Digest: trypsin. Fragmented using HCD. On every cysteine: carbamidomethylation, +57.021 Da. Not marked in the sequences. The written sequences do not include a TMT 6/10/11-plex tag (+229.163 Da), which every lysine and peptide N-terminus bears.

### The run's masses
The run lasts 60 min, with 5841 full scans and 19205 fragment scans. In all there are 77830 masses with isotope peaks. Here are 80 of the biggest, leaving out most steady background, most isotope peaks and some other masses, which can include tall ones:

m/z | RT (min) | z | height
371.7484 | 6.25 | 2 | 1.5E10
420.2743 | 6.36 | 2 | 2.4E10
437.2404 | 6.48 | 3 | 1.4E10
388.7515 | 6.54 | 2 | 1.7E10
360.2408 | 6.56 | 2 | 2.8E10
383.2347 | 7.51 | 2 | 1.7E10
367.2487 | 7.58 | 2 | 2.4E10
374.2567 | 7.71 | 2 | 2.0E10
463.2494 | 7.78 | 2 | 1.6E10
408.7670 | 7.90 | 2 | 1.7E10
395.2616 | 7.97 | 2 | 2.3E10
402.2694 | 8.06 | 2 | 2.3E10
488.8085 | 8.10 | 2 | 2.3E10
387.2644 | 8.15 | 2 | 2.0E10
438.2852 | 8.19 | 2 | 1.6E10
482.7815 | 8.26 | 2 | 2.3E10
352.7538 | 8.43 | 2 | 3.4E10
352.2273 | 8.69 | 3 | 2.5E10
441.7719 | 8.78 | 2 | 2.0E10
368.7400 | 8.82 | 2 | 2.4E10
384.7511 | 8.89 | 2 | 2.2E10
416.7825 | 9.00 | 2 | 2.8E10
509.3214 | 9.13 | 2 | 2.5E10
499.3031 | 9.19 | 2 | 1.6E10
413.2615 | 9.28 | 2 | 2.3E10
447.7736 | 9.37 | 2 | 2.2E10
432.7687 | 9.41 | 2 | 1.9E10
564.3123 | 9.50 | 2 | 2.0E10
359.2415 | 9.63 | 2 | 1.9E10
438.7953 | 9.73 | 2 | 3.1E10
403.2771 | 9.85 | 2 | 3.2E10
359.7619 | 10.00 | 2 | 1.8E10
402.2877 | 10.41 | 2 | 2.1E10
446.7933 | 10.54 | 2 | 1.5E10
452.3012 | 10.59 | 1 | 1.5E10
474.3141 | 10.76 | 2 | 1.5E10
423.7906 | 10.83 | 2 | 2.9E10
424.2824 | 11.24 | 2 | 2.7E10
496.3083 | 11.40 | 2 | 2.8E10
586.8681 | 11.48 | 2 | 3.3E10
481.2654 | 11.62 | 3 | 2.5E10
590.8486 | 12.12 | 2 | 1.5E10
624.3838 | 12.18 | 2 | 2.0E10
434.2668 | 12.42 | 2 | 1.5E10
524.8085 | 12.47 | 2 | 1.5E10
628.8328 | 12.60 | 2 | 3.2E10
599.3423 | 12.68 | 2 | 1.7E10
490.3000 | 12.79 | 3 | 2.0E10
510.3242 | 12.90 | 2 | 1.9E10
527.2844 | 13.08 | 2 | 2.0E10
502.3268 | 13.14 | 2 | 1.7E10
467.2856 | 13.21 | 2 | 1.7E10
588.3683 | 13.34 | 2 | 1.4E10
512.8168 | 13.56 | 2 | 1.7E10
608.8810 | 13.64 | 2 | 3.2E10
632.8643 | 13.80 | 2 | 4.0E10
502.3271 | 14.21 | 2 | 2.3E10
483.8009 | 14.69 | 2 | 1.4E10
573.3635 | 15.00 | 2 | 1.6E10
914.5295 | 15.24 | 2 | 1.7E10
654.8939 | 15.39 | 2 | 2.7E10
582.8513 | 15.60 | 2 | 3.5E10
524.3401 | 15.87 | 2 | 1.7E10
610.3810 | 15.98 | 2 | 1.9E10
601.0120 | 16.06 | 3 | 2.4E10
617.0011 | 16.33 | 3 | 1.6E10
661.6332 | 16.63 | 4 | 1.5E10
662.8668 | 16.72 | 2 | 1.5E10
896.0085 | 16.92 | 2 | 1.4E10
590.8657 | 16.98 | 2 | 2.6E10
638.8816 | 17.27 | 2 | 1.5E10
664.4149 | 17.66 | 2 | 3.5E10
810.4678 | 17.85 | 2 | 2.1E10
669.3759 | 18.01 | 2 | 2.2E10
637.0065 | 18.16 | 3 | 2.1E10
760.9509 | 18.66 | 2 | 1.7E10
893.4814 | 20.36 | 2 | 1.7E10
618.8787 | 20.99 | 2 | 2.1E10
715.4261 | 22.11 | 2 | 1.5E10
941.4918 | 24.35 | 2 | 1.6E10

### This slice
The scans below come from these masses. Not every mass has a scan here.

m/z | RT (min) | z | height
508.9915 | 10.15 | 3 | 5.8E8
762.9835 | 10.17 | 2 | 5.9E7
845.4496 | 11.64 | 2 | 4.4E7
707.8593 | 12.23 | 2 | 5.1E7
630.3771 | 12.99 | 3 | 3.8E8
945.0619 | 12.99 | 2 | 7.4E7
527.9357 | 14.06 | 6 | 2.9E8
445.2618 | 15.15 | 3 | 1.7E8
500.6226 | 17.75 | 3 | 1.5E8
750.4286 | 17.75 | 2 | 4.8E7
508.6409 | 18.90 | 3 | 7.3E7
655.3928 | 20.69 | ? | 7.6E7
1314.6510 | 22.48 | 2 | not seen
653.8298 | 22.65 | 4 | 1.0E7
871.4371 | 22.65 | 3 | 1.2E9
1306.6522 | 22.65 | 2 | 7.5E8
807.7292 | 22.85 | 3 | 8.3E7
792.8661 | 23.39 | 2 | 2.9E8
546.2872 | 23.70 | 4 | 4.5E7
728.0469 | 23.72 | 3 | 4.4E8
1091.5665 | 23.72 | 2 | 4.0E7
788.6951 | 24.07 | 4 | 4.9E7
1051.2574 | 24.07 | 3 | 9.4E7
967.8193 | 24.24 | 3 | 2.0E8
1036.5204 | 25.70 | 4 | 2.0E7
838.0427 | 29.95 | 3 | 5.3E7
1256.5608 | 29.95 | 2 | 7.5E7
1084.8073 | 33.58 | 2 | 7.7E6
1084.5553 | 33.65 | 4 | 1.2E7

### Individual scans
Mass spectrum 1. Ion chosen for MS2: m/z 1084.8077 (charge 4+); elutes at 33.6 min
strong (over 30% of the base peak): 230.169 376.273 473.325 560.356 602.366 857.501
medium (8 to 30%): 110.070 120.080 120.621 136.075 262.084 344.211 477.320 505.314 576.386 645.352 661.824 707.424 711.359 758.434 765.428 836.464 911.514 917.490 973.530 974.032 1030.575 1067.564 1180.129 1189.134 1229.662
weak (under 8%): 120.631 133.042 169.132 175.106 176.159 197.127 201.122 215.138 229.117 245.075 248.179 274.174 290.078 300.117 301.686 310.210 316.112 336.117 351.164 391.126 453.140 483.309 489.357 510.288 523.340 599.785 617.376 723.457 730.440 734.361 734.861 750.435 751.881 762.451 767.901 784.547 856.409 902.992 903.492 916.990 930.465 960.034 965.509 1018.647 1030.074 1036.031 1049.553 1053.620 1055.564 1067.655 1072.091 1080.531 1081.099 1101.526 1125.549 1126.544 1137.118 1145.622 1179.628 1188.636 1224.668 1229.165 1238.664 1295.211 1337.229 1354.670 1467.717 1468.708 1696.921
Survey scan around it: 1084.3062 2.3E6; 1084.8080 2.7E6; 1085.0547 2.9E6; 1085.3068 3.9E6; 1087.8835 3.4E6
Annotated peaks: H immonium 110.070 | F immonium 120.080 | C(cam) immonium 133.042 | Y immonium 136.075 | internal VP-CO 169.132 | internal VP 197.127 | internal LD-CO 201.122 | internal IT 215.138 | internal LD 229.117 | whole tag 230.169 | internal DE 245.075 | internal TC 262.084 | internal CE 290.078 | y3^2 301.686 | internal LVP 310.210 | internal DEA 316.112 | b1 344.211 | y1 376.273 | internal TCE 391.126 | internal CEY 453.140 | y2 505.314 | y3 602.366 | b4 645.352 | a5 730.440 | y10-H2O^2 734.361 | y10-H2O^2 iso1 734.861 | b5 758.434 | y4 765.428 | y5 836.464 | b6 857.501 | b15^2 916.990 | b15^2 iso1 917.490 | y6 965.509 | b16^2 973.530 | b16^2 iso1 974.032 | b17^2 1030.074 | b17^2 iso1 1030.575 | b8 1053.620 | b18-NH3^2 1072.091 | y7 1080.531 | b20-H2O^2 1179.628 | b20-NH3^2 1180.129 | b20^2 1188.636 | b20^2 iso1 1189.134 | b21-H2O^2 1229.165 | b21-NH3^2 1229.662 | y10-H2O 1467.717 | y10-H2O iso1 1468.708
Potential peptides:
- NPFGLVPVLENTQGHLITESVITCEYLDEAYPEK as its M+2 isotope (likely)
- NPFGLVPVLEN(deam)TQGHLITESVITCEYLDEAYPEK as its M+1 isotope (long shot)

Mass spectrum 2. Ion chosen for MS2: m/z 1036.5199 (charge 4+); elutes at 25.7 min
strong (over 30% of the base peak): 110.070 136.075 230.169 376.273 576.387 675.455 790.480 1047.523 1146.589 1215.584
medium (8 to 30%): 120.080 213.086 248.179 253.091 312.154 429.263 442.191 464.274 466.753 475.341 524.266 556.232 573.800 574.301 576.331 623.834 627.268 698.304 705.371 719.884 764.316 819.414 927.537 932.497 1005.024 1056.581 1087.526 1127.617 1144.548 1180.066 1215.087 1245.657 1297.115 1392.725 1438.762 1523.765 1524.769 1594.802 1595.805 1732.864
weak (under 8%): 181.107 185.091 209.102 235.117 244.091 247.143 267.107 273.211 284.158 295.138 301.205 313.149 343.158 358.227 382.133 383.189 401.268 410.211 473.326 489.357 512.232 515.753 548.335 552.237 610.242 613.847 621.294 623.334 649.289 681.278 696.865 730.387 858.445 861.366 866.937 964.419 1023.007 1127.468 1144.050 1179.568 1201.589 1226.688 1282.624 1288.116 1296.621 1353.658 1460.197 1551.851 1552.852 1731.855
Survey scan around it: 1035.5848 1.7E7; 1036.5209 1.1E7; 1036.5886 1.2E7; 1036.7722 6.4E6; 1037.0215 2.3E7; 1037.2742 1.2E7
Annotated peaks: H immonium 110.070 | F immonium 120.080 | Y immonium 136.075 | internal AH-CO 181.107 | internal PS 185.091 | internal AH 209.102 | internal PD 213.086 | whole tag 230.169 | internal HP 235.117 | internal EN 244.091 | internal VF 247.143 | internal HD 253.091 | internal EH 267.107 | a1 273.211 | internal PSQ-H2O 295.138 | b1 301.205 | internal PDV 312.154 | internal PSQ 313.149 | internal NLD 343.158 | b2 358.227 | y1 376.273 | internal EHD 382.133 | internal PDVA 383.189 | a3 401.268 | b3 429.263 | internal PSQE 442.191 | y6^2 464.274 | y2 475.341 | internal PDVAE 512.232 | a4 548.335 | internal PSQEN 556.232 | b4 576.331 | y3 576.387 | y9^2 613.847 | internal PSQENA 627.268 | internal PDVAEH 649.289 | y4 675.455 | b5 705.371 | y11^2 719.884 | y5 790.480 | b6 819.414 | y6 927.537 | b7 932.497 | b8 1047.523 | y7 1056.581 | y8 1127.617 | b19^2 1144.050 | b19^2 iso1 1144.548 | b9 1146.589 | b20^2 1179.568 | b21^2 1215.087 | y9 1226.688 | b10 1245.657 | b22^2 1296.621 | b22^2 iso1 1297.115 | b11 1392.725 | y11 1438.762 | b12 1523.765 | b12 iso1 1524.769 | y12 1551.851 | y12 iso1 1552.852 | b13 1594.802 | b13 iso1 1595.805 | b14 1731.855 | b14 iso1 1732.864
Potential peptides:
- AGAFENLDVVFMAHPSQENAAYLPDVAEHDVTVK (near certain)

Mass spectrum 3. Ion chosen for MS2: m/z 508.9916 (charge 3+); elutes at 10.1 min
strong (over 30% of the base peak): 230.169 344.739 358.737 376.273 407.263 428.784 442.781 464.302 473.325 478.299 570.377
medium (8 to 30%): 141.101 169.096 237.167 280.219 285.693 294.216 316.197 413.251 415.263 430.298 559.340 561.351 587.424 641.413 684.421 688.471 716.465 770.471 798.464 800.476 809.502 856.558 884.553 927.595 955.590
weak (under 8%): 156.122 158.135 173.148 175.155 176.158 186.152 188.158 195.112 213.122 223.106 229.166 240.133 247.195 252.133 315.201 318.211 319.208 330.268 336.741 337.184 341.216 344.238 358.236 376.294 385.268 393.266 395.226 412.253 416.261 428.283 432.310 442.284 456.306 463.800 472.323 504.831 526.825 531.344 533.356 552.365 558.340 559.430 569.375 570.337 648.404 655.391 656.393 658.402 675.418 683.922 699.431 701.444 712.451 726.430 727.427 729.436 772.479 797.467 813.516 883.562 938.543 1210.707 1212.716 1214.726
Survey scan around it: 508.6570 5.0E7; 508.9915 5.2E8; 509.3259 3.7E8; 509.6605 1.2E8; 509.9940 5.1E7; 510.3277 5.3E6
Annotated peaks: internal PA-CO 141.101 | internal PA 169.096 | internal PP 195.112 | whole tag 230.169 | y2^2 237.167 | internal PAA 240.133 | y3^2 285.693 | b1^2 294.216 | internal PAAP 337.184 | b2^2 358.737 | y1 376.273 | b3^2 407.263 | b4^2 442.781 | y2 473.325 | b5^2 478.299 | b6^2 526.825 | y3-H2O 552.365 | a1 559.430 | y3 570.377 | b1 587.424 | y4 641.413 | a2 688.471 | y5 712.451 | b2 716.465 | y6 809.502 | b3 813.516 | a4 856.558 | b4 884.553 | a5 927.595 | y7 938.543 | b5 955.590
Potential peptides:
- KEPAAPPK (near certain)

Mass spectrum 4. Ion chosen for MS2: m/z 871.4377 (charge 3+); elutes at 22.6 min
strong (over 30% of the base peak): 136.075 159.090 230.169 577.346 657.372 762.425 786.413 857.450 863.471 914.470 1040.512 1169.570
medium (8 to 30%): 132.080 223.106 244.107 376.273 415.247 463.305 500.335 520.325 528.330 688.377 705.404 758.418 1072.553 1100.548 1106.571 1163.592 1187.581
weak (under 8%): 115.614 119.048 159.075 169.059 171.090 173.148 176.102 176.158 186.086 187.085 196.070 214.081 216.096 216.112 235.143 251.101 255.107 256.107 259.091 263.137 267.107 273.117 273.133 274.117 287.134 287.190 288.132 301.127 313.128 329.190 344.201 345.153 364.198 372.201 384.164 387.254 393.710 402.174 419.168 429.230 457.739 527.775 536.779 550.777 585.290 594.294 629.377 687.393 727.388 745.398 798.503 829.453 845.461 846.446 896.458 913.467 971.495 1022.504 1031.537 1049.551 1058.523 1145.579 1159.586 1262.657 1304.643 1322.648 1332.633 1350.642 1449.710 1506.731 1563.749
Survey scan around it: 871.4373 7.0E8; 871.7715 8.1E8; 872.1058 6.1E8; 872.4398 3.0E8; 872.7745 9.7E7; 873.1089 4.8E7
Annotated peaks: Y immonium 136.075 | internal TG 159.075 | W immonium 159.090 | internal GQ 186.086 | internal GW-CO 216.112 | internal SY-CO 223.106 | whole tag 230.169 | internal YV-CO 235.143 | internal GW 244.107 | internal SY 251.101 | internal WS-H2O 256.107 | internal EE 259.091 | internal YV 263.137 | internal WS 274.117 | internal TGQ 287.134 | b1 287.190 | internal WT 288.132 | internal GGW 301.127 | y5-H2O^2 344.201 | internal GWT 345.153 | y1 376.273 | a2 387.254 | internal AGWS 402.174 | b2 415.247 | y2 463.305 | a3 500.335 | y3 520.325 | b3 528.330 | y4 577.346 | a4 629.377 | b4 657.372 | y5-H2O 687.393 | y5-NH3 688.377 | y5 705.404 | y6-NH3 745.398 | a5 758.418 | y6 762.425 | b5 786.413 | a6 829.453 | y7-H2O 845.461 | y7-NH3 846.446 | b6 857.450 | y7 863.471 | b7-H2O 896.458 | b7 914.470 | y8-H2O 1031.537 | y8 1049.551 | a8 1072.553 | b8 1100.548 | y9 1106.571 | y10-H2O 1145.579 | a9 1159.586 | y10 1163.592 | b9-H2O 1169.570 | b9 1187.581 | y11 1262.657 | a10 1322.648 | b10-H2O 1332.633 | b10 1350.642 | b11 1449.710 | b12 1506.731 | b13 1563.749
Potential peptides:
- GQIEEAGWSYVGGWTGQGGSK (near certain)

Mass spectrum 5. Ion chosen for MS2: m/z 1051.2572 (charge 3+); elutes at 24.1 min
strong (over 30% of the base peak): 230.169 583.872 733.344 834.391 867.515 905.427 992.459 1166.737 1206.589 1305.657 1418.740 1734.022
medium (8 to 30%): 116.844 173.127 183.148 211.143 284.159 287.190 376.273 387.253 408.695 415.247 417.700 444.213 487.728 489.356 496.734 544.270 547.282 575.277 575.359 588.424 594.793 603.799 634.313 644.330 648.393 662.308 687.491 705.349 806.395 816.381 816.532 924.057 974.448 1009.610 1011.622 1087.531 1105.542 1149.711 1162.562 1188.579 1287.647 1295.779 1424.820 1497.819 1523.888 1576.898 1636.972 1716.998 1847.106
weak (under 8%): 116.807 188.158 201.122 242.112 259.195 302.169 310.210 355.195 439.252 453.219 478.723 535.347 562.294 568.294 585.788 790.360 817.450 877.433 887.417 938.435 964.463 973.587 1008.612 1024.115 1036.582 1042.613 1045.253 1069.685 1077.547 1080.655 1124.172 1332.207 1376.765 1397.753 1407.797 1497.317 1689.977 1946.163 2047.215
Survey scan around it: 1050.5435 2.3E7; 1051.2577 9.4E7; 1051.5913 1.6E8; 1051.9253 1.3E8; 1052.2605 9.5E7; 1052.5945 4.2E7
Annotated peaks: internal SL-CO 173.127 | internal LP-CO 183.148 | internal SL 201.122 | internal LP 211.143 | whole tag 230.169 | a1 259.195 | internal SLT-H2O 284.159 | b1 287.190 | internal SLT 302.169 | internal VLP 310.210 | y1 376.273 | a2 387.253 | b2 415.247 | internal PLVE 439.252 | y2 489.356 | y7^2 535.347 | a3 547.282 | internal PLVEE 568.294 | b3 575.277 | y8-NH3^2 575.359 | y8^2 583.872 | y3 588.424 | a4 634.313 | y9^2 648.393 | b4 662.308 | y4 687.491 | a5 705.349 | b5 733.344 | a6 806.395 | b6-H2O 816.381 | y5 816.532 | b6 834.391 | y13^2 867.515 | a7 877.433 | b7-H2O 887.417 | b7 905.427 | y14^2 924.057 | a8 964.463 | y15^2 973.587 | b8-H2O 974.448 | b8 992.459 | y16^2 1024.115 | precursor-H2O^3 1045.253 | y7 1069.685 | a9 1077.547 | y17^2 1080.655 | b9-H2O 1087.531 | b9 1105.542 | y18^2 1124.172 | y8-NH3 1149.711 | y8 1166.737 | b10-H2O 1188.579 | b10 1206.589 | b11-H2O 1287.647 | y9 1295.779 | b11 1305.657 | b23^2 1332.207 | y10-NH3 1407.797 | b12 1418.740 | y10 1424.820 | y11 1523.888 | y12 1636.972 | y13-NH3 1716.998 | y13 1734.022 | y14 1847.106 | y15 1946.163 | y16 2047.215
Potential peptides:
- GQCSATASLTVLPLVEEPPREVVLK (near certain)

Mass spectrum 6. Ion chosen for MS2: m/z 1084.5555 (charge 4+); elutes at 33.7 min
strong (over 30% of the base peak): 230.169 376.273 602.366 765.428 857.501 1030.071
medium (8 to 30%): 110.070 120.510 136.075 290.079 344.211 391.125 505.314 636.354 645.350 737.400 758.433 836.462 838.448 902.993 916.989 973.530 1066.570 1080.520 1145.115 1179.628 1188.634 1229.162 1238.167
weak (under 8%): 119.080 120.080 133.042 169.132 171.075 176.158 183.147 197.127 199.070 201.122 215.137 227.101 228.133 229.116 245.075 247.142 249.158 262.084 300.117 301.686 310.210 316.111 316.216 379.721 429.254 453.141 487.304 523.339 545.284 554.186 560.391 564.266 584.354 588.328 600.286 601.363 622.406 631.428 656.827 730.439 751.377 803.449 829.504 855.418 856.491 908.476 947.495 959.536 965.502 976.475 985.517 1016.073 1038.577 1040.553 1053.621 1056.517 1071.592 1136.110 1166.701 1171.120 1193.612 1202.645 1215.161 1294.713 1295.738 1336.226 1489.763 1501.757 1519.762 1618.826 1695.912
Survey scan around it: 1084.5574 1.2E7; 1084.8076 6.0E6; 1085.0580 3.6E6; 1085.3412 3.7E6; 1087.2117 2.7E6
Annotated peaks: H immonium 110.070 | F immonium 120.080 | C(cam) immonium 133.042 | Y immonium 136.075 | internal VP-CO 169.132 | internal VP 197.127 | internal LD-CO 201.122 | internal IT 215.137 | internal PE 227.101 | internal LD 229.116 | whole tag 230.169 | internal DE 245.075 | internal TC 262.084 | internal CE 290.079 | y3^2 301.686 | internal LVP 310.210 | internal DEA 316.111 | a1 316.216 | b1 344.211 | y1 376.273 | internal TCE 391.125 | internal CEY 453.141 | y2-H2O 487.304 | y2 505.314 | internal TCEY 554.186 | y3-H2O 584.354 | b3 588.328 | y3 602.366 | b4 645.350 | a5 730.439 | b5 758.433 | y4 765.428 | a6 829.504 | y5 836.462 | b6 857.501 | b15-NH3^2 908.476 | b15^2 916.989 | y6-H2O 947.495 | y6 965.502 | b16^2 973.530 | b17^2 1030.071 | b8 1053.621 | b18-H2O^2 1071.592 | b19-H2O^2 1136.110 | b19^2 1145.115 | b9 1166.701 | b20-H2O^2 1179.628 | b20^2 1188.634 | y8 1193.612 | b21-H2O^2 1229.162 | b21^2 1238.167 | b22^2 1294.713 | b10 1295.738 | b23-H2O^2 1336.226 | b25^2 1489.763 | b27-H2O^2 1618.826 | b14 1695.912
Potential peptides:
- NPFGLVPVLENTQGHLITESVITCEYLDEAYPEK as its M+1 isotope (near certain)

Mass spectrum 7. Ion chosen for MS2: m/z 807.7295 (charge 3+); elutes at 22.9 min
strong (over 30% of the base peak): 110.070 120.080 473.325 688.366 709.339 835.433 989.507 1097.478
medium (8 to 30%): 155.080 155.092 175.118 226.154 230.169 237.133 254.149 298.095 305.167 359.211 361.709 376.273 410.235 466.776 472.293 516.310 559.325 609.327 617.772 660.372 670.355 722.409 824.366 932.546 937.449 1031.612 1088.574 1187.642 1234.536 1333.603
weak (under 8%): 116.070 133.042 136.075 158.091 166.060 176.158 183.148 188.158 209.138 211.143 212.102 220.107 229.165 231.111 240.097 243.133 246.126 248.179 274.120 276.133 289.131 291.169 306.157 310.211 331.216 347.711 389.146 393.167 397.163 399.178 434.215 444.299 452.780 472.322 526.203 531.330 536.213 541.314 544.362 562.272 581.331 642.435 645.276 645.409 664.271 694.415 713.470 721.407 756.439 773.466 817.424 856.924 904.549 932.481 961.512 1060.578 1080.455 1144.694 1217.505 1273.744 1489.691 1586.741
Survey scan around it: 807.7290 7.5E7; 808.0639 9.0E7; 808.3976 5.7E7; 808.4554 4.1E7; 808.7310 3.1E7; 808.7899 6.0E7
Annotated peaks: H immonium 110.070 | F immonium 120.080 | C(cam) immonium 133.042 | internal PG 155.080 | y1-NH3 158.091 | y1 175.118 | internal VH-CO 209.138 | whole tag 230.169 | internal VH 237.133 | internal CL-CO 246.126 | internal PGV 254.149 | internal CL 274.120 | internal FQ 276.133 | y2-NH3 289.131 | internal HC 298.095 | y2 306.157 | a1 331.216 | b1 359.211 | internal CLD 389.146 | internal VHC 397.163 | y3 434.215 | a2 444.299 | b2 472.293 | internal HCLD 526.203 | a3 531.330 | internal CLDF 536.213 | b3-H2O 541.314 | b3 559.325 | y4 562.272 | y9^2 617.772 | a4 660.372 | b4-H2O 670.355 | b4 688.366 | y5 709.339 | b5-H2O 817.424 | y6 824.366 | b5 835.433 | b13^2 856.924 | b6 932.481 | y7 937.449 | a7 961.512 | b7 989.507 | a8 1060.578 | y8-NH3 1080.455 | b8 1088.574 | y8 1097.478 | b9 1187.642 | y9-NH3 1217.505 | y9 1234.536 | y10 1333.603 | y12 1489.691 | y13 1586.741
Potential peptides:
- EISEFPGVVHCLDFQQMR (near certain)

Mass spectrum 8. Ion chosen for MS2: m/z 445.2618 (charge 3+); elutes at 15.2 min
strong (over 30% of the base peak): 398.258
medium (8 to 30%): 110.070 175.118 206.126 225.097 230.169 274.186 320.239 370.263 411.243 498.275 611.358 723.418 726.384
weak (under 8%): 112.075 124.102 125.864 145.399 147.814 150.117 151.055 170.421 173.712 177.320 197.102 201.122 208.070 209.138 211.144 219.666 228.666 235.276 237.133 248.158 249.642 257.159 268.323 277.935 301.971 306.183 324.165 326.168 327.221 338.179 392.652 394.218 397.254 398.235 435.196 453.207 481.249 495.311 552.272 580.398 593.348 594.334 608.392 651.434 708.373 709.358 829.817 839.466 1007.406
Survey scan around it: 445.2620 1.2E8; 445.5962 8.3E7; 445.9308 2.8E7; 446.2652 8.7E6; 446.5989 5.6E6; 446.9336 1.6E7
Annotated peaks: H immonium 110.070 | y1 175.118 | internal SH-CO 197.102 | internal LS 201.122 | y3^2 206.126 | internal HV-CO 209.138 | internal PL 211.144 | internal SH 225.097 | whole tag 230.169 | internal HV 237.133 | y4^2 249.642 | y2-NH3 257.159 | y2 274.186 | y5^2 306.183 | internal SHV 324.165 | internal PLD 326.168 | b1 327.221 | internal LSH 338.179 | a2 370.263 | y3-NH3 394.218 | b2 398.258 | y3 411.243 | internal DLSH 453.207 | y4-NH3 481.249 | b3 495.311 | y4 498.275 | a4 580.398 | y5-H2O 593.348 | y5-NH3 594.334 | b4 608.392 | y5 611.358 | y6-H2O 708.373 | y6-NH3 709.358 | b5 723.418 | y6 726.384 | y7 839.466
Potential peptides:
- PAPLDLSHVR (near certain)

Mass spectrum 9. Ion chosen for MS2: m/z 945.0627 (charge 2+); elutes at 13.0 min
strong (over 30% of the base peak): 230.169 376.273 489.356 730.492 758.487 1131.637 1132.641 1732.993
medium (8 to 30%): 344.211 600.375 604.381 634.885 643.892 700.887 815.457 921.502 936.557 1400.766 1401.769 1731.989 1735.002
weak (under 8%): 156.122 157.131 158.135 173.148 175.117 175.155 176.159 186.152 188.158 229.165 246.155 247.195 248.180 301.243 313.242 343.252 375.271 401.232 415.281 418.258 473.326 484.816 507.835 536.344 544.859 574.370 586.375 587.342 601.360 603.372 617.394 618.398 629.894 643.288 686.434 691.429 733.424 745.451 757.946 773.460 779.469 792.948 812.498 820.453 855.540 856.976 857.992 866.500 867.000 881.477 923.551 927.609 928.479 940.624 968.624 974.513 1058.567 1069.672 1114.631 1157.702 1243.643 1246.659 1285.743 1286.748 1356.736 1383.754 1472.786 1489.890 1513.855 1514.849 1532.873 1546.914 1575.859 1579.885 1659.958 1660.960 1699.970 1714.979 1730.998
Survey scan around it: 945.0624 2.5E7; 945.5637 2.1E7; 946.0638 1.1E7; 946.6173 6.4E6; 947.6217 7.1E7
Annotated peaks: whole tag 230.169 | b1 344.211 | y1 376.273 | b2 401.232 | b5^2 484.816 | y2 489.356 | y3-H2O 586.375 | y3 604.381 | internal PITSED 643.288 | b9^2 700.887 | a3 730.492 | y4 733.424 | b3 758.487 | y10^2 773.460 | y5 820.453 | b4 855.540 | y6 921.502 | precursor-NH3^2 936.557 | a5 940.624 | b5 968.624 | b6 1069.672 | y8 1131.637 | y8 iso1 1132.641 | b8 1285.743 | b9-NH3 1383.754 | b9 1400.766 | b9 iso1 1401.769 | b10 1513.855
Potential peptides:
- NGKPITSEDIK (near certain)

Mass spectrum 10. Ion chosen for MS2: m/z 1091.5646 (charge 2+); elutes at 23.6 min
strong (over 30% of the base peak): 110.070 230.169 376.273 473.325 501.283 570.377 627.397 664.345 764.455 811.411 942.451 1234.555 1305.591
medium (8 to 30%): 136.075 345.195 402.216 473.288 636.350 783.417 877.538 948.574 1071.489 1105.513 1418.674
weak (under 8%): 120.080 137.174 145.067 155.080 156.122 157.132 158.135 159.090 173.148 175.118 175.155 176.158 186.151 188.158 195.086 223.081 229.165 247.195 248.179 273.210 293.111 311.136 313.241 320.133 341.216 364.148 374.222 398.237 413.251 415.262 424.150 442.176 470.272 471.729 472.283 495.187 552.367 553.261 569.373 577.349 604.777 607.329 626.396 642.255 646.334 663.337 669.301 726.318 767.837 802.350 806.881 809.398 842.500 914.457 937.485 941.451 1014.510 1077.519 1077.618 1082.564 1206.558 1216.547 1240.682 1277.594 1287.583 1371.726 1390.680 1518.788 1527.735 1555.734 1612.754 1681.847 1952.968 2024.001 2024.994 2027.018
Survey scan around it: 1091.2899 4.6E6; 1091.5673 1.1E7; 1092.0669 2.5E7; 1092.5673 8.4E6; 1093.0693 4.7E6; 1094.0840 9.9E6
Annotated peaks: H immonium 110.070 | F immonium 120.080 | Y immonium 136.075 | internal GP 155.080 | internal HG 195.086 | whole tag 230.169 | internal YE 293.111 | internal YF 311.136 | b1 345.195 | internal YEA 364.148 | a2 374.222 | y1 376.273 | b2 402.216 | internal MYE 424.150 | internal YFM 442.176 | a3 473.288 | y2 473.325 | internal MYEA 495.187 | b3 501.283 | y3-H2O 552.367 | y3 570.377 | y4 627.397 | a4 636.350 | b4-H2O 646.334 | b4 664.345 | y5 764.455 | a5 783.417 | b12^2 806.881 | b5 811.411 | y6 877.538 | a6 914.457 | b6 942.451 | y7 948.574 | a7 1077.519 | y8 1077.618 | precursor-H2O^2 1082.564 | b7 1105.513 | a8 1206.558 | b8-H2O 1216.547 | b8 1234.555 | y9 1240.682 | a9 1277.594 | b9-H2O 1287.583 | b9 1305.591 | y10 1371.726 | a10 1390.680 | b10 1418.674 | y11 1518.788 | a11 1527.735 | b11 1555.734 | b12 1612.754 | y12 1681.847
Potential peptides:
- DGVYFMYEALHGPPK (near certain)

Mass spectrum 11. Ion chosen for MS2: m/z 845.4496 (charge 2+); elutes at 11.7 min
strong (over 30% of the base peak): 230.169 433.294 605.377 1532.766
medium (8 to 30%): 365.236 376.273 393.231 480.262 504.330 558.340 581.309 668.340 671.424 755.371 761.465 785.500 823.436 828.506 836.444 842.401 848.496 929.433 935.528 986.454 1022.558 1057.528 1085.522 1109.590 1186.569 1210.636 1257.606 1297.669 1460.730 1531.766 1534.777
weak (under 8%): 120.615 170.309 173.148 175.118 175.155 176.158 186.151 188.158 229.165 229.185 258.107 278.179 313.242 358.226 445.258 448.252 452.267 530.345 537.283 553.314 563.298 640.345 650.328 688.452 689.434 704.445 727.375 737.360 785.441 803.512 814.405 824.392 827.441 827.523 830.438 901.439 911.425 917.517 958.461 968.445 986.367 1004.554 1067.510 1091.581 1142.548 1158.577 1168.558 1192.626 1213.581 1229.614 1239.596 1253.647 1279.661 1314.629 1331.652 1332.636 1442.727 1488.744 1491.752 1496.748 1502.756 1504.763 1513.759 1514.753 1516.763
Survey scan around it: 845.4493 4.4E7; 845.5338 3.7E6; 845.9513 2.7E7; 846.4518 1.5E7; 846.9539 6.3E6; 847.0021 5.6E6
Annotated peaks: whole tag 230.169 | a1 365.236 | y1 376.273 | b1 393.231 | y2 433.294 | a2 452.267 | b2 480.262 | y3 504.330 | a3 553.314 | b3-H2O 563.298 | b3 581.309 | y4 605.377 | a4 640.345 | b4-H2O 650.328 | b4 668.340 | y5 704.445 | a5 727.375 | b5-H2O 737.360 | b5 755.371 | y6 761.465 | a6 814.405 | b6-H2O 824.392 | precursor-H2O^2 836.444 | b6 842.401 | y7 848.496 | a7 901.439 | b7-H2O 911.425 | y8-H2O 917.517 | b7 929.433 | y8 935.528 | a8 958.461 | b8-H2O 968.445 | b8 986.454 | y9-H2O 1004.554 | y9 1022.558 | a9 1057.528 | b9-H2O 1067.510 | b9 1085.522 | y10-H2O 1091.581 | y10 1109.590 | a10 1158.577 | b10-H2O 1168.558 | b10 1186.569 | y11-H2O 1192.626 | y11 1210.636 | a11 1229.614 | b11-H2O 1239.596 | b11 1257.606 | y12-H2O 1279.661 | y12 1297.669 | b12 1314.629
Potential peptides:
- YSTSSSSGVTAGK (near certain)

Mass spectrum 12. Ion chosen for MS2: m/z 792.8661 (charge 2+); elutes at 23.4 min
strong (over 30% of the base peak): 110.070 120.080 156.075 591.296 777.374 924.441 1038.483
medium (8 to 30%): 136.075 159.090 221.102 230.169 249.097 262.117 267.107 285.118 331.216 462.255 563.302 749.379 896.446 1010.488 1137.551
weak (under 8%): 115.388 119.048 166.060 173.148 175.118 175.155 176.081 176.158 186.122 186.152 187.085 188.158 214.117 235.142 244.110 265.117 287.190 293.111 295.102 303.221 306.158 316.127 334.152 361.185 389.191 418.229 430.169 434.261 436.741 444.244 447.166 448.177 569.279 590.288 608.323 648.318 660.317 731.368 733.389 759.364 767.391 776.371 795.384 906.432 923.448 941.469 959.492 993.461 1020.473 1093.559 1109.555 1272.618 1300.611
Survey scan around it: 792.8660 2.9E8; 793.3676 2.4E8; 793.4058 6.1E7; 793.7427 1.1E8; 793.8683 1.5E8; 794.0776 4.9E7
Annotated peaks: H immonium 110.070 | F immonium 120.080 | Y immonium 136.075 | y1 156.075 | W immonium 159.090 | internal NV-CO 186.122 | internal NV 214.117 | whole tag 230.169 | internal FN 262.117 | internal YE-CO 265.117 | y2-H2O 267.107 | y2 285.118 | internal YE 293.111 | a1 303.221 | internal WF-CO 306.158 | internal EW 316.127 | b1 331.216 | internal WF 334.152 | internal FNV 361.185 | y3-H2O 430.169 | a2 434.261 | b2-H2O 444.244 | internal MEW 447.166 | y3 448.177 | b2 462.255 | a3 563.302 | b3 591.296 | a4 749.379 | b4-H2O 759.364 | b4 777.374 | a5 896.446 | b5-H2O 906.432 | b5 924.441 | a6 1010.488 | b6-H2O 1020.473 | b6 1038.483 | a7 1109.555 | b7 1137.551 | a8 1272.618 | b8 1300.611
Potential peptides:
- TMEWFNVYEH (near certain)

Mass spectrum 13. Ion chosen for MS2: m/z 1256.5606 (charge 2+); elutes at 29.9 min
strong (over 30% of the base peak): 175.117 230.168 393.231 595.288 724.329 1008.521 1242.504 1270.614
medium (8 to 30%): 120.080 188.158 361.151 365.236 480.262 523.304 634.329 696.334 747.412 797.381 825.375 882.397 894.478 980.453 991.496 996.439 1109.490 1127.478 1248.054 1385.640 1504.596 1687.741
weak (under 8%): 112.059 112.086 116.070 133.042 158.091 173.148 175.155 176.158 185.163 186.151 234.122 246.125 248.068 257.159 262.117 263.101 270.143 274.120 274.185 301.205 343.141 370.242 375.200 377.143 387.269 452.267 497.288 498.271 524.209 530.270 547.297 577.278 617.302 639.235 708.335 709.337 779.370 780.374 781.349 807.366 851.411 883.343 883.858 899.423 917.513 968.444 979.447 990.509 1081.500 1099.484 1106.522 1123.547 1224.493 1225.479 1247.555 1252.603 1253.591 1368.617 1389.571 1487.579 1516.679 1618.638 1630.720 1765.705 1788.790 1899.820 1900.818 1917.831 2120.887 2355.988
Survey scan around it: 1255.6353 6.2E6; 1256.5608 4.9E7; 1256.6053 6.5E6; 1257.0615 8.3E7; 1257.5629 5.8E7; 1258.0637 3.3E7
Annotated peaks: R-NH3 immonium 112.086 | F immonium 120.080 | C(cam) immonium 133.042 | y1-NH3 158.091 | y1 175.117 | whole tag 230.168 | internal NF-CO 234.122 | internal CL-CO 246.125 | internal SC 248.068 | y2-NH3 257.159 | internal NF 262.117 | internal DF 263.101 | internal CL 274.120 | y2 274.185 | internal ISC-H2O 343.141 | internal ISC 361.151 | a1 365.236 | y3-NH3 370.242 | internal NFI 375.200 | internal FDN 377.143 | y3 387.269 | b1 393.231 | a2 452.267 | b2 480.262 | internal FDNF 524.209 | y4-NH3 530.270 | y4 547.297 | b3-H2O 577.278 | b3 595.288 | y5-NH3 617.302 | y5 634.329 | a4 696.334 | b4 724.329 | y6 747.412 | a5 797.381 | b5-H2O 807.366 | b5 825.375 | b6 882.397 | y7 894.478 | a7 968.444 | y8-H2O 990.509 | y8-NH3 991.496 | b7 996.439 | y8 1008.521 | a8 1099.484 | y9-NH3 1106.522 | y9 1123.547 | b8 1127.478 | b9-H2O 1224.493 | b9-NH3 1225.479 | b9 1242.504 | precursor-H2O^2 1247.555 | precursor-NH3^2 1248.054 | y10-H2O 1252.603 | y10-NH3 1253.591 | y10 1270.614 | y11-NH3 1368.617 | y11 1385.640 | b10 1389.571 | b11-NH3 1487.579 | b11 1504.596 | y12 1516.679 | b12 1618.638 | y13 1630.720 | y14 1687.741 | b13 1765.705 | y15 1788.790 | y16-H2O 1899.820 | y16-NH3 1900.818 | y16 1917.831
Potential peptides:
- YSDETGNMDFDNFISCLVR (near certain)

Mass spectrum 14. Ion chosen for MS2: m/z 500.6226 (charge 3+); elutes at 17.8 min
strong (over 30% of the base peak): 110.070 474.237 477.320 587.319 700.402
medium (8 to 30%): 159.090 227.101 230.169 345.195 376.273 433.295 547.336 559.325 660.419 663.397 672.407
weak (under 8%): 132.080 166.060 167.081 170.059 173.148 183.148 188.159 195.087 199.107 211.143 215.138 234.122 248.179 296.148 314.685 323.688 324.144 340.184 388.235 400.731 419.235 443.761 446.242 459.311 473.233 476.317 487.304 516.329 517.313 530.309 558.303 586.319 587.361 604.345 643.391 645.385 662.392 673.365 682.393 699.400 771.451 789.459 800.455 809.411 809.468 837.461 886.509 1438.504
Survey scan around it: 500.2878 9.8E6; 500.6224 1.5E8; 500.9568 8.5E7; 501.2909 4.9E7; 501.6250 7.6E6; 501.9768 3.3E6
Annotated peaks: H immonium 110.070 | W immonium 159.090 | whole tag 230.169 | internal HW-CO 296.148 | y3-NH3^2 323.688 | internal HW 324.144 | b1 345.195 | y1 376.273 | y4^2 400.731 | b5^2 419.235 | a2 446.242 | y2-H2O 459.311 | b2 474.237 | y2 477.320 | a3 559.325 | b3 587.319 | y3-H2O 645.385 | y3 663.397 | a4 672.407 | b4-H2O 682.393 | b4 700.402 | y4 800.455 | a5 809.468 | b5 837.461
Potential peptides:
- DELLHWTK (near certain)

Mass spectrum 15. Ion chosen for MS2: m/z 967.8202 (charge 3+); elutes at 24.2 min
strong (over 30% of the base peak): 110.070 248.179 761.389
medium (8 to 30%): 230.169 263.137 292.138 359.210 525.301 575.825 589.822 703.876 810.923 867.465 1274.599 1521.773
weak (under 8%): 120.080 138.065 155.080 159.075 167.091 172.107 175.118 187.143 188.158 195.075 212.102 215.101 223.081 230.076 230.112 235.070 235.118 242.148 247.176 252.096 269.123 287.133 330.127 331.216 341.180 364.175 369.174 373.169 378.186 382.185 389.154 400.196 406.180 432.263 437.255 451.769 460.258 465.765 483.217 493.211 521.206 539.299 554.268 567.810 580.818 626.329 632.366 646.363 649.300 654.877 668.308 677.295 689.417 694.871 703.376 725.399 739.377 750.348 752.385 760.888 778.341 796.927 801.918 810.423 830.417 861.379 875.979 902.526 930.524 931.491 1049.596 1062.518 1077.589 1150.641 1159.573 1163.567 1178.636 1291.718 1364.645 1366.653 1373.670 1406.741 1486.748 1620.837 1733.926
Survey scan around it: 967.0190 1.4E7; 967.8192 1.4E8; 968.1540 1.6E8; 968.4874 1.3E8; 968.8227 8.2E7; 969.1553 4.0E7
Annotated peaks: none
Potential peptides: no reliable match

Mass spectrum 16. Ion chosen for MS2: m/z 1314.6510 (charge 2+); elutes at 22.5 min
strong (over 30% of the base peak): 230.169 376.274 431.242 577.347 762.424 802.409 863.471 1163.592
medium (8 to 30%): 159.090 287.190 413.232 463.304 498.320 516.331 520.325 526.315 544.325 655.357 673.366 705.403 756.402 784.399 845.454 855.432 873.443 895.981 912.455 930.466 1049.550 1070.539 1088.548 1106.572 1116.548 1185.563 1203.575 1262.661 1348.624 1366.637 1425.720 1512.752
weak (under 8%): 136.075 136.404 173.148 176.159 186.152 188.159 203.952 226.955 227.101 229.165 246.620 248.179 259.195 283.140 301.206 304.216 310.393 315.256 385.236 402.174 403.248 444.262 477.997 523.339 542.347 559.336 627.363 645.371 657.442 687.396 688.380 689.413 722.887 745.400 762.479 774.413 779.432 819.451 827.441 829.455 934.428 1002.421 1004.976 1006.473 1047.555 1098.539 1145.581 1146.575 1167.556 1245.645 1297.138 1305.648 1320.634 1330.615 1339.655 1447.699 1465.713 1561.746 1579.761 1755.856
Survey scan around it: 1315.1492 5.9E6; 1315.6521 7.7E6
Annotated peaks: none
Potential peptides: none found

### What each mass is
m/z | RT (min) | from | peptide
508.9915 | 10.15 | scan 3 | KEPAAPPK
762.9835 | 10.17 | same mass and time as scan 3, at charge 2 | KEPAAPPK
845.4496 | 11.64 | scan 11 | YSTSSSSGVTAGK
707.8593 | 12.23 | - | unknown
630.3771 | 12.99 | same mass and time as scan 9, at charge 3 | NGKPITSEDIK
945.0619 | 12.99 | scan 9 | NGKPITSEDIK
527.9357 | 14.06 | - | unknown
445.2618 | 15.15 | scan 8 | PAPLDLSHVR
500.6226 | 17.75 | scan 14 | DELLHWTK
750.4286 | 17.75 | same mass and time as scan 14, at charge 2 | DELLHWTK
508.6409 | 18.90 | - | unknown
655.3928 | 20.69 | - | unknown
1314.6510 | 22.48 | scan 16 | unknown
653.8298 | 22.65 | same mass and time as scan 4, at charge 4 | GQIEEAGWSYVGGWTGQGGSK
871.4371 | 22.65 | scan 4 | GQIEEAGWSYVGGWTGQGGSK
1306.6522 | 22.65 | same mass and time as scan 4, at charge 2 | GQIEEAGWSYVGGWTGQGGSK
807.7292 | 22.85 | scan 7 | EISEFPGVVHCLDFQQMR
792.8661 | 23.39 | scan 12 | TMEWFNVYEH
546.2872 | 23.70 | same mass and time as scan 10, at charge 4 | DGVYFMYEALHGPPK
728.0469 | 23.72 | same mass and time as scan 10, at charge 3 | DGVYFMYEALHGPPK
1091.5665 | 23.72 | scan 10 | DGVYFMYEALHGPPK
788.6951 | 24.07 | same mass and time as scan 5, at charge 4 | GQCSATASLTVLPLVEEPPREVVLK
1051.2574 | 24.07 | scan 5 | GQCSATASLTVLPLVEEPPREVVLK
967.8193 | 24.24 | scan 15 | unknown
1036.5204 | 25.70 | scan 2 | AGAFENLDVVFMAHPSQENAAYLPDVAEHDVTVK
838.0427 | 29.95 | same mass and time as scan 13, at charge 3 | YSDETGNMDFDNFISCLVR
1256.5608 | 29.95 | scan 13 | YSDETGNMDFDNFISCLVR
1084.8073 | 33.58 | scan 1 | NPFGLVPVLENTQGHLITESVITCEYLDEAYPEK as its M+2 isotope (uncertain)
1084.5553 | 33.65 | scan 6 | NPFGLVPVLENTQGHLITESVITCEYLDEAYPEK as its M+1 isotope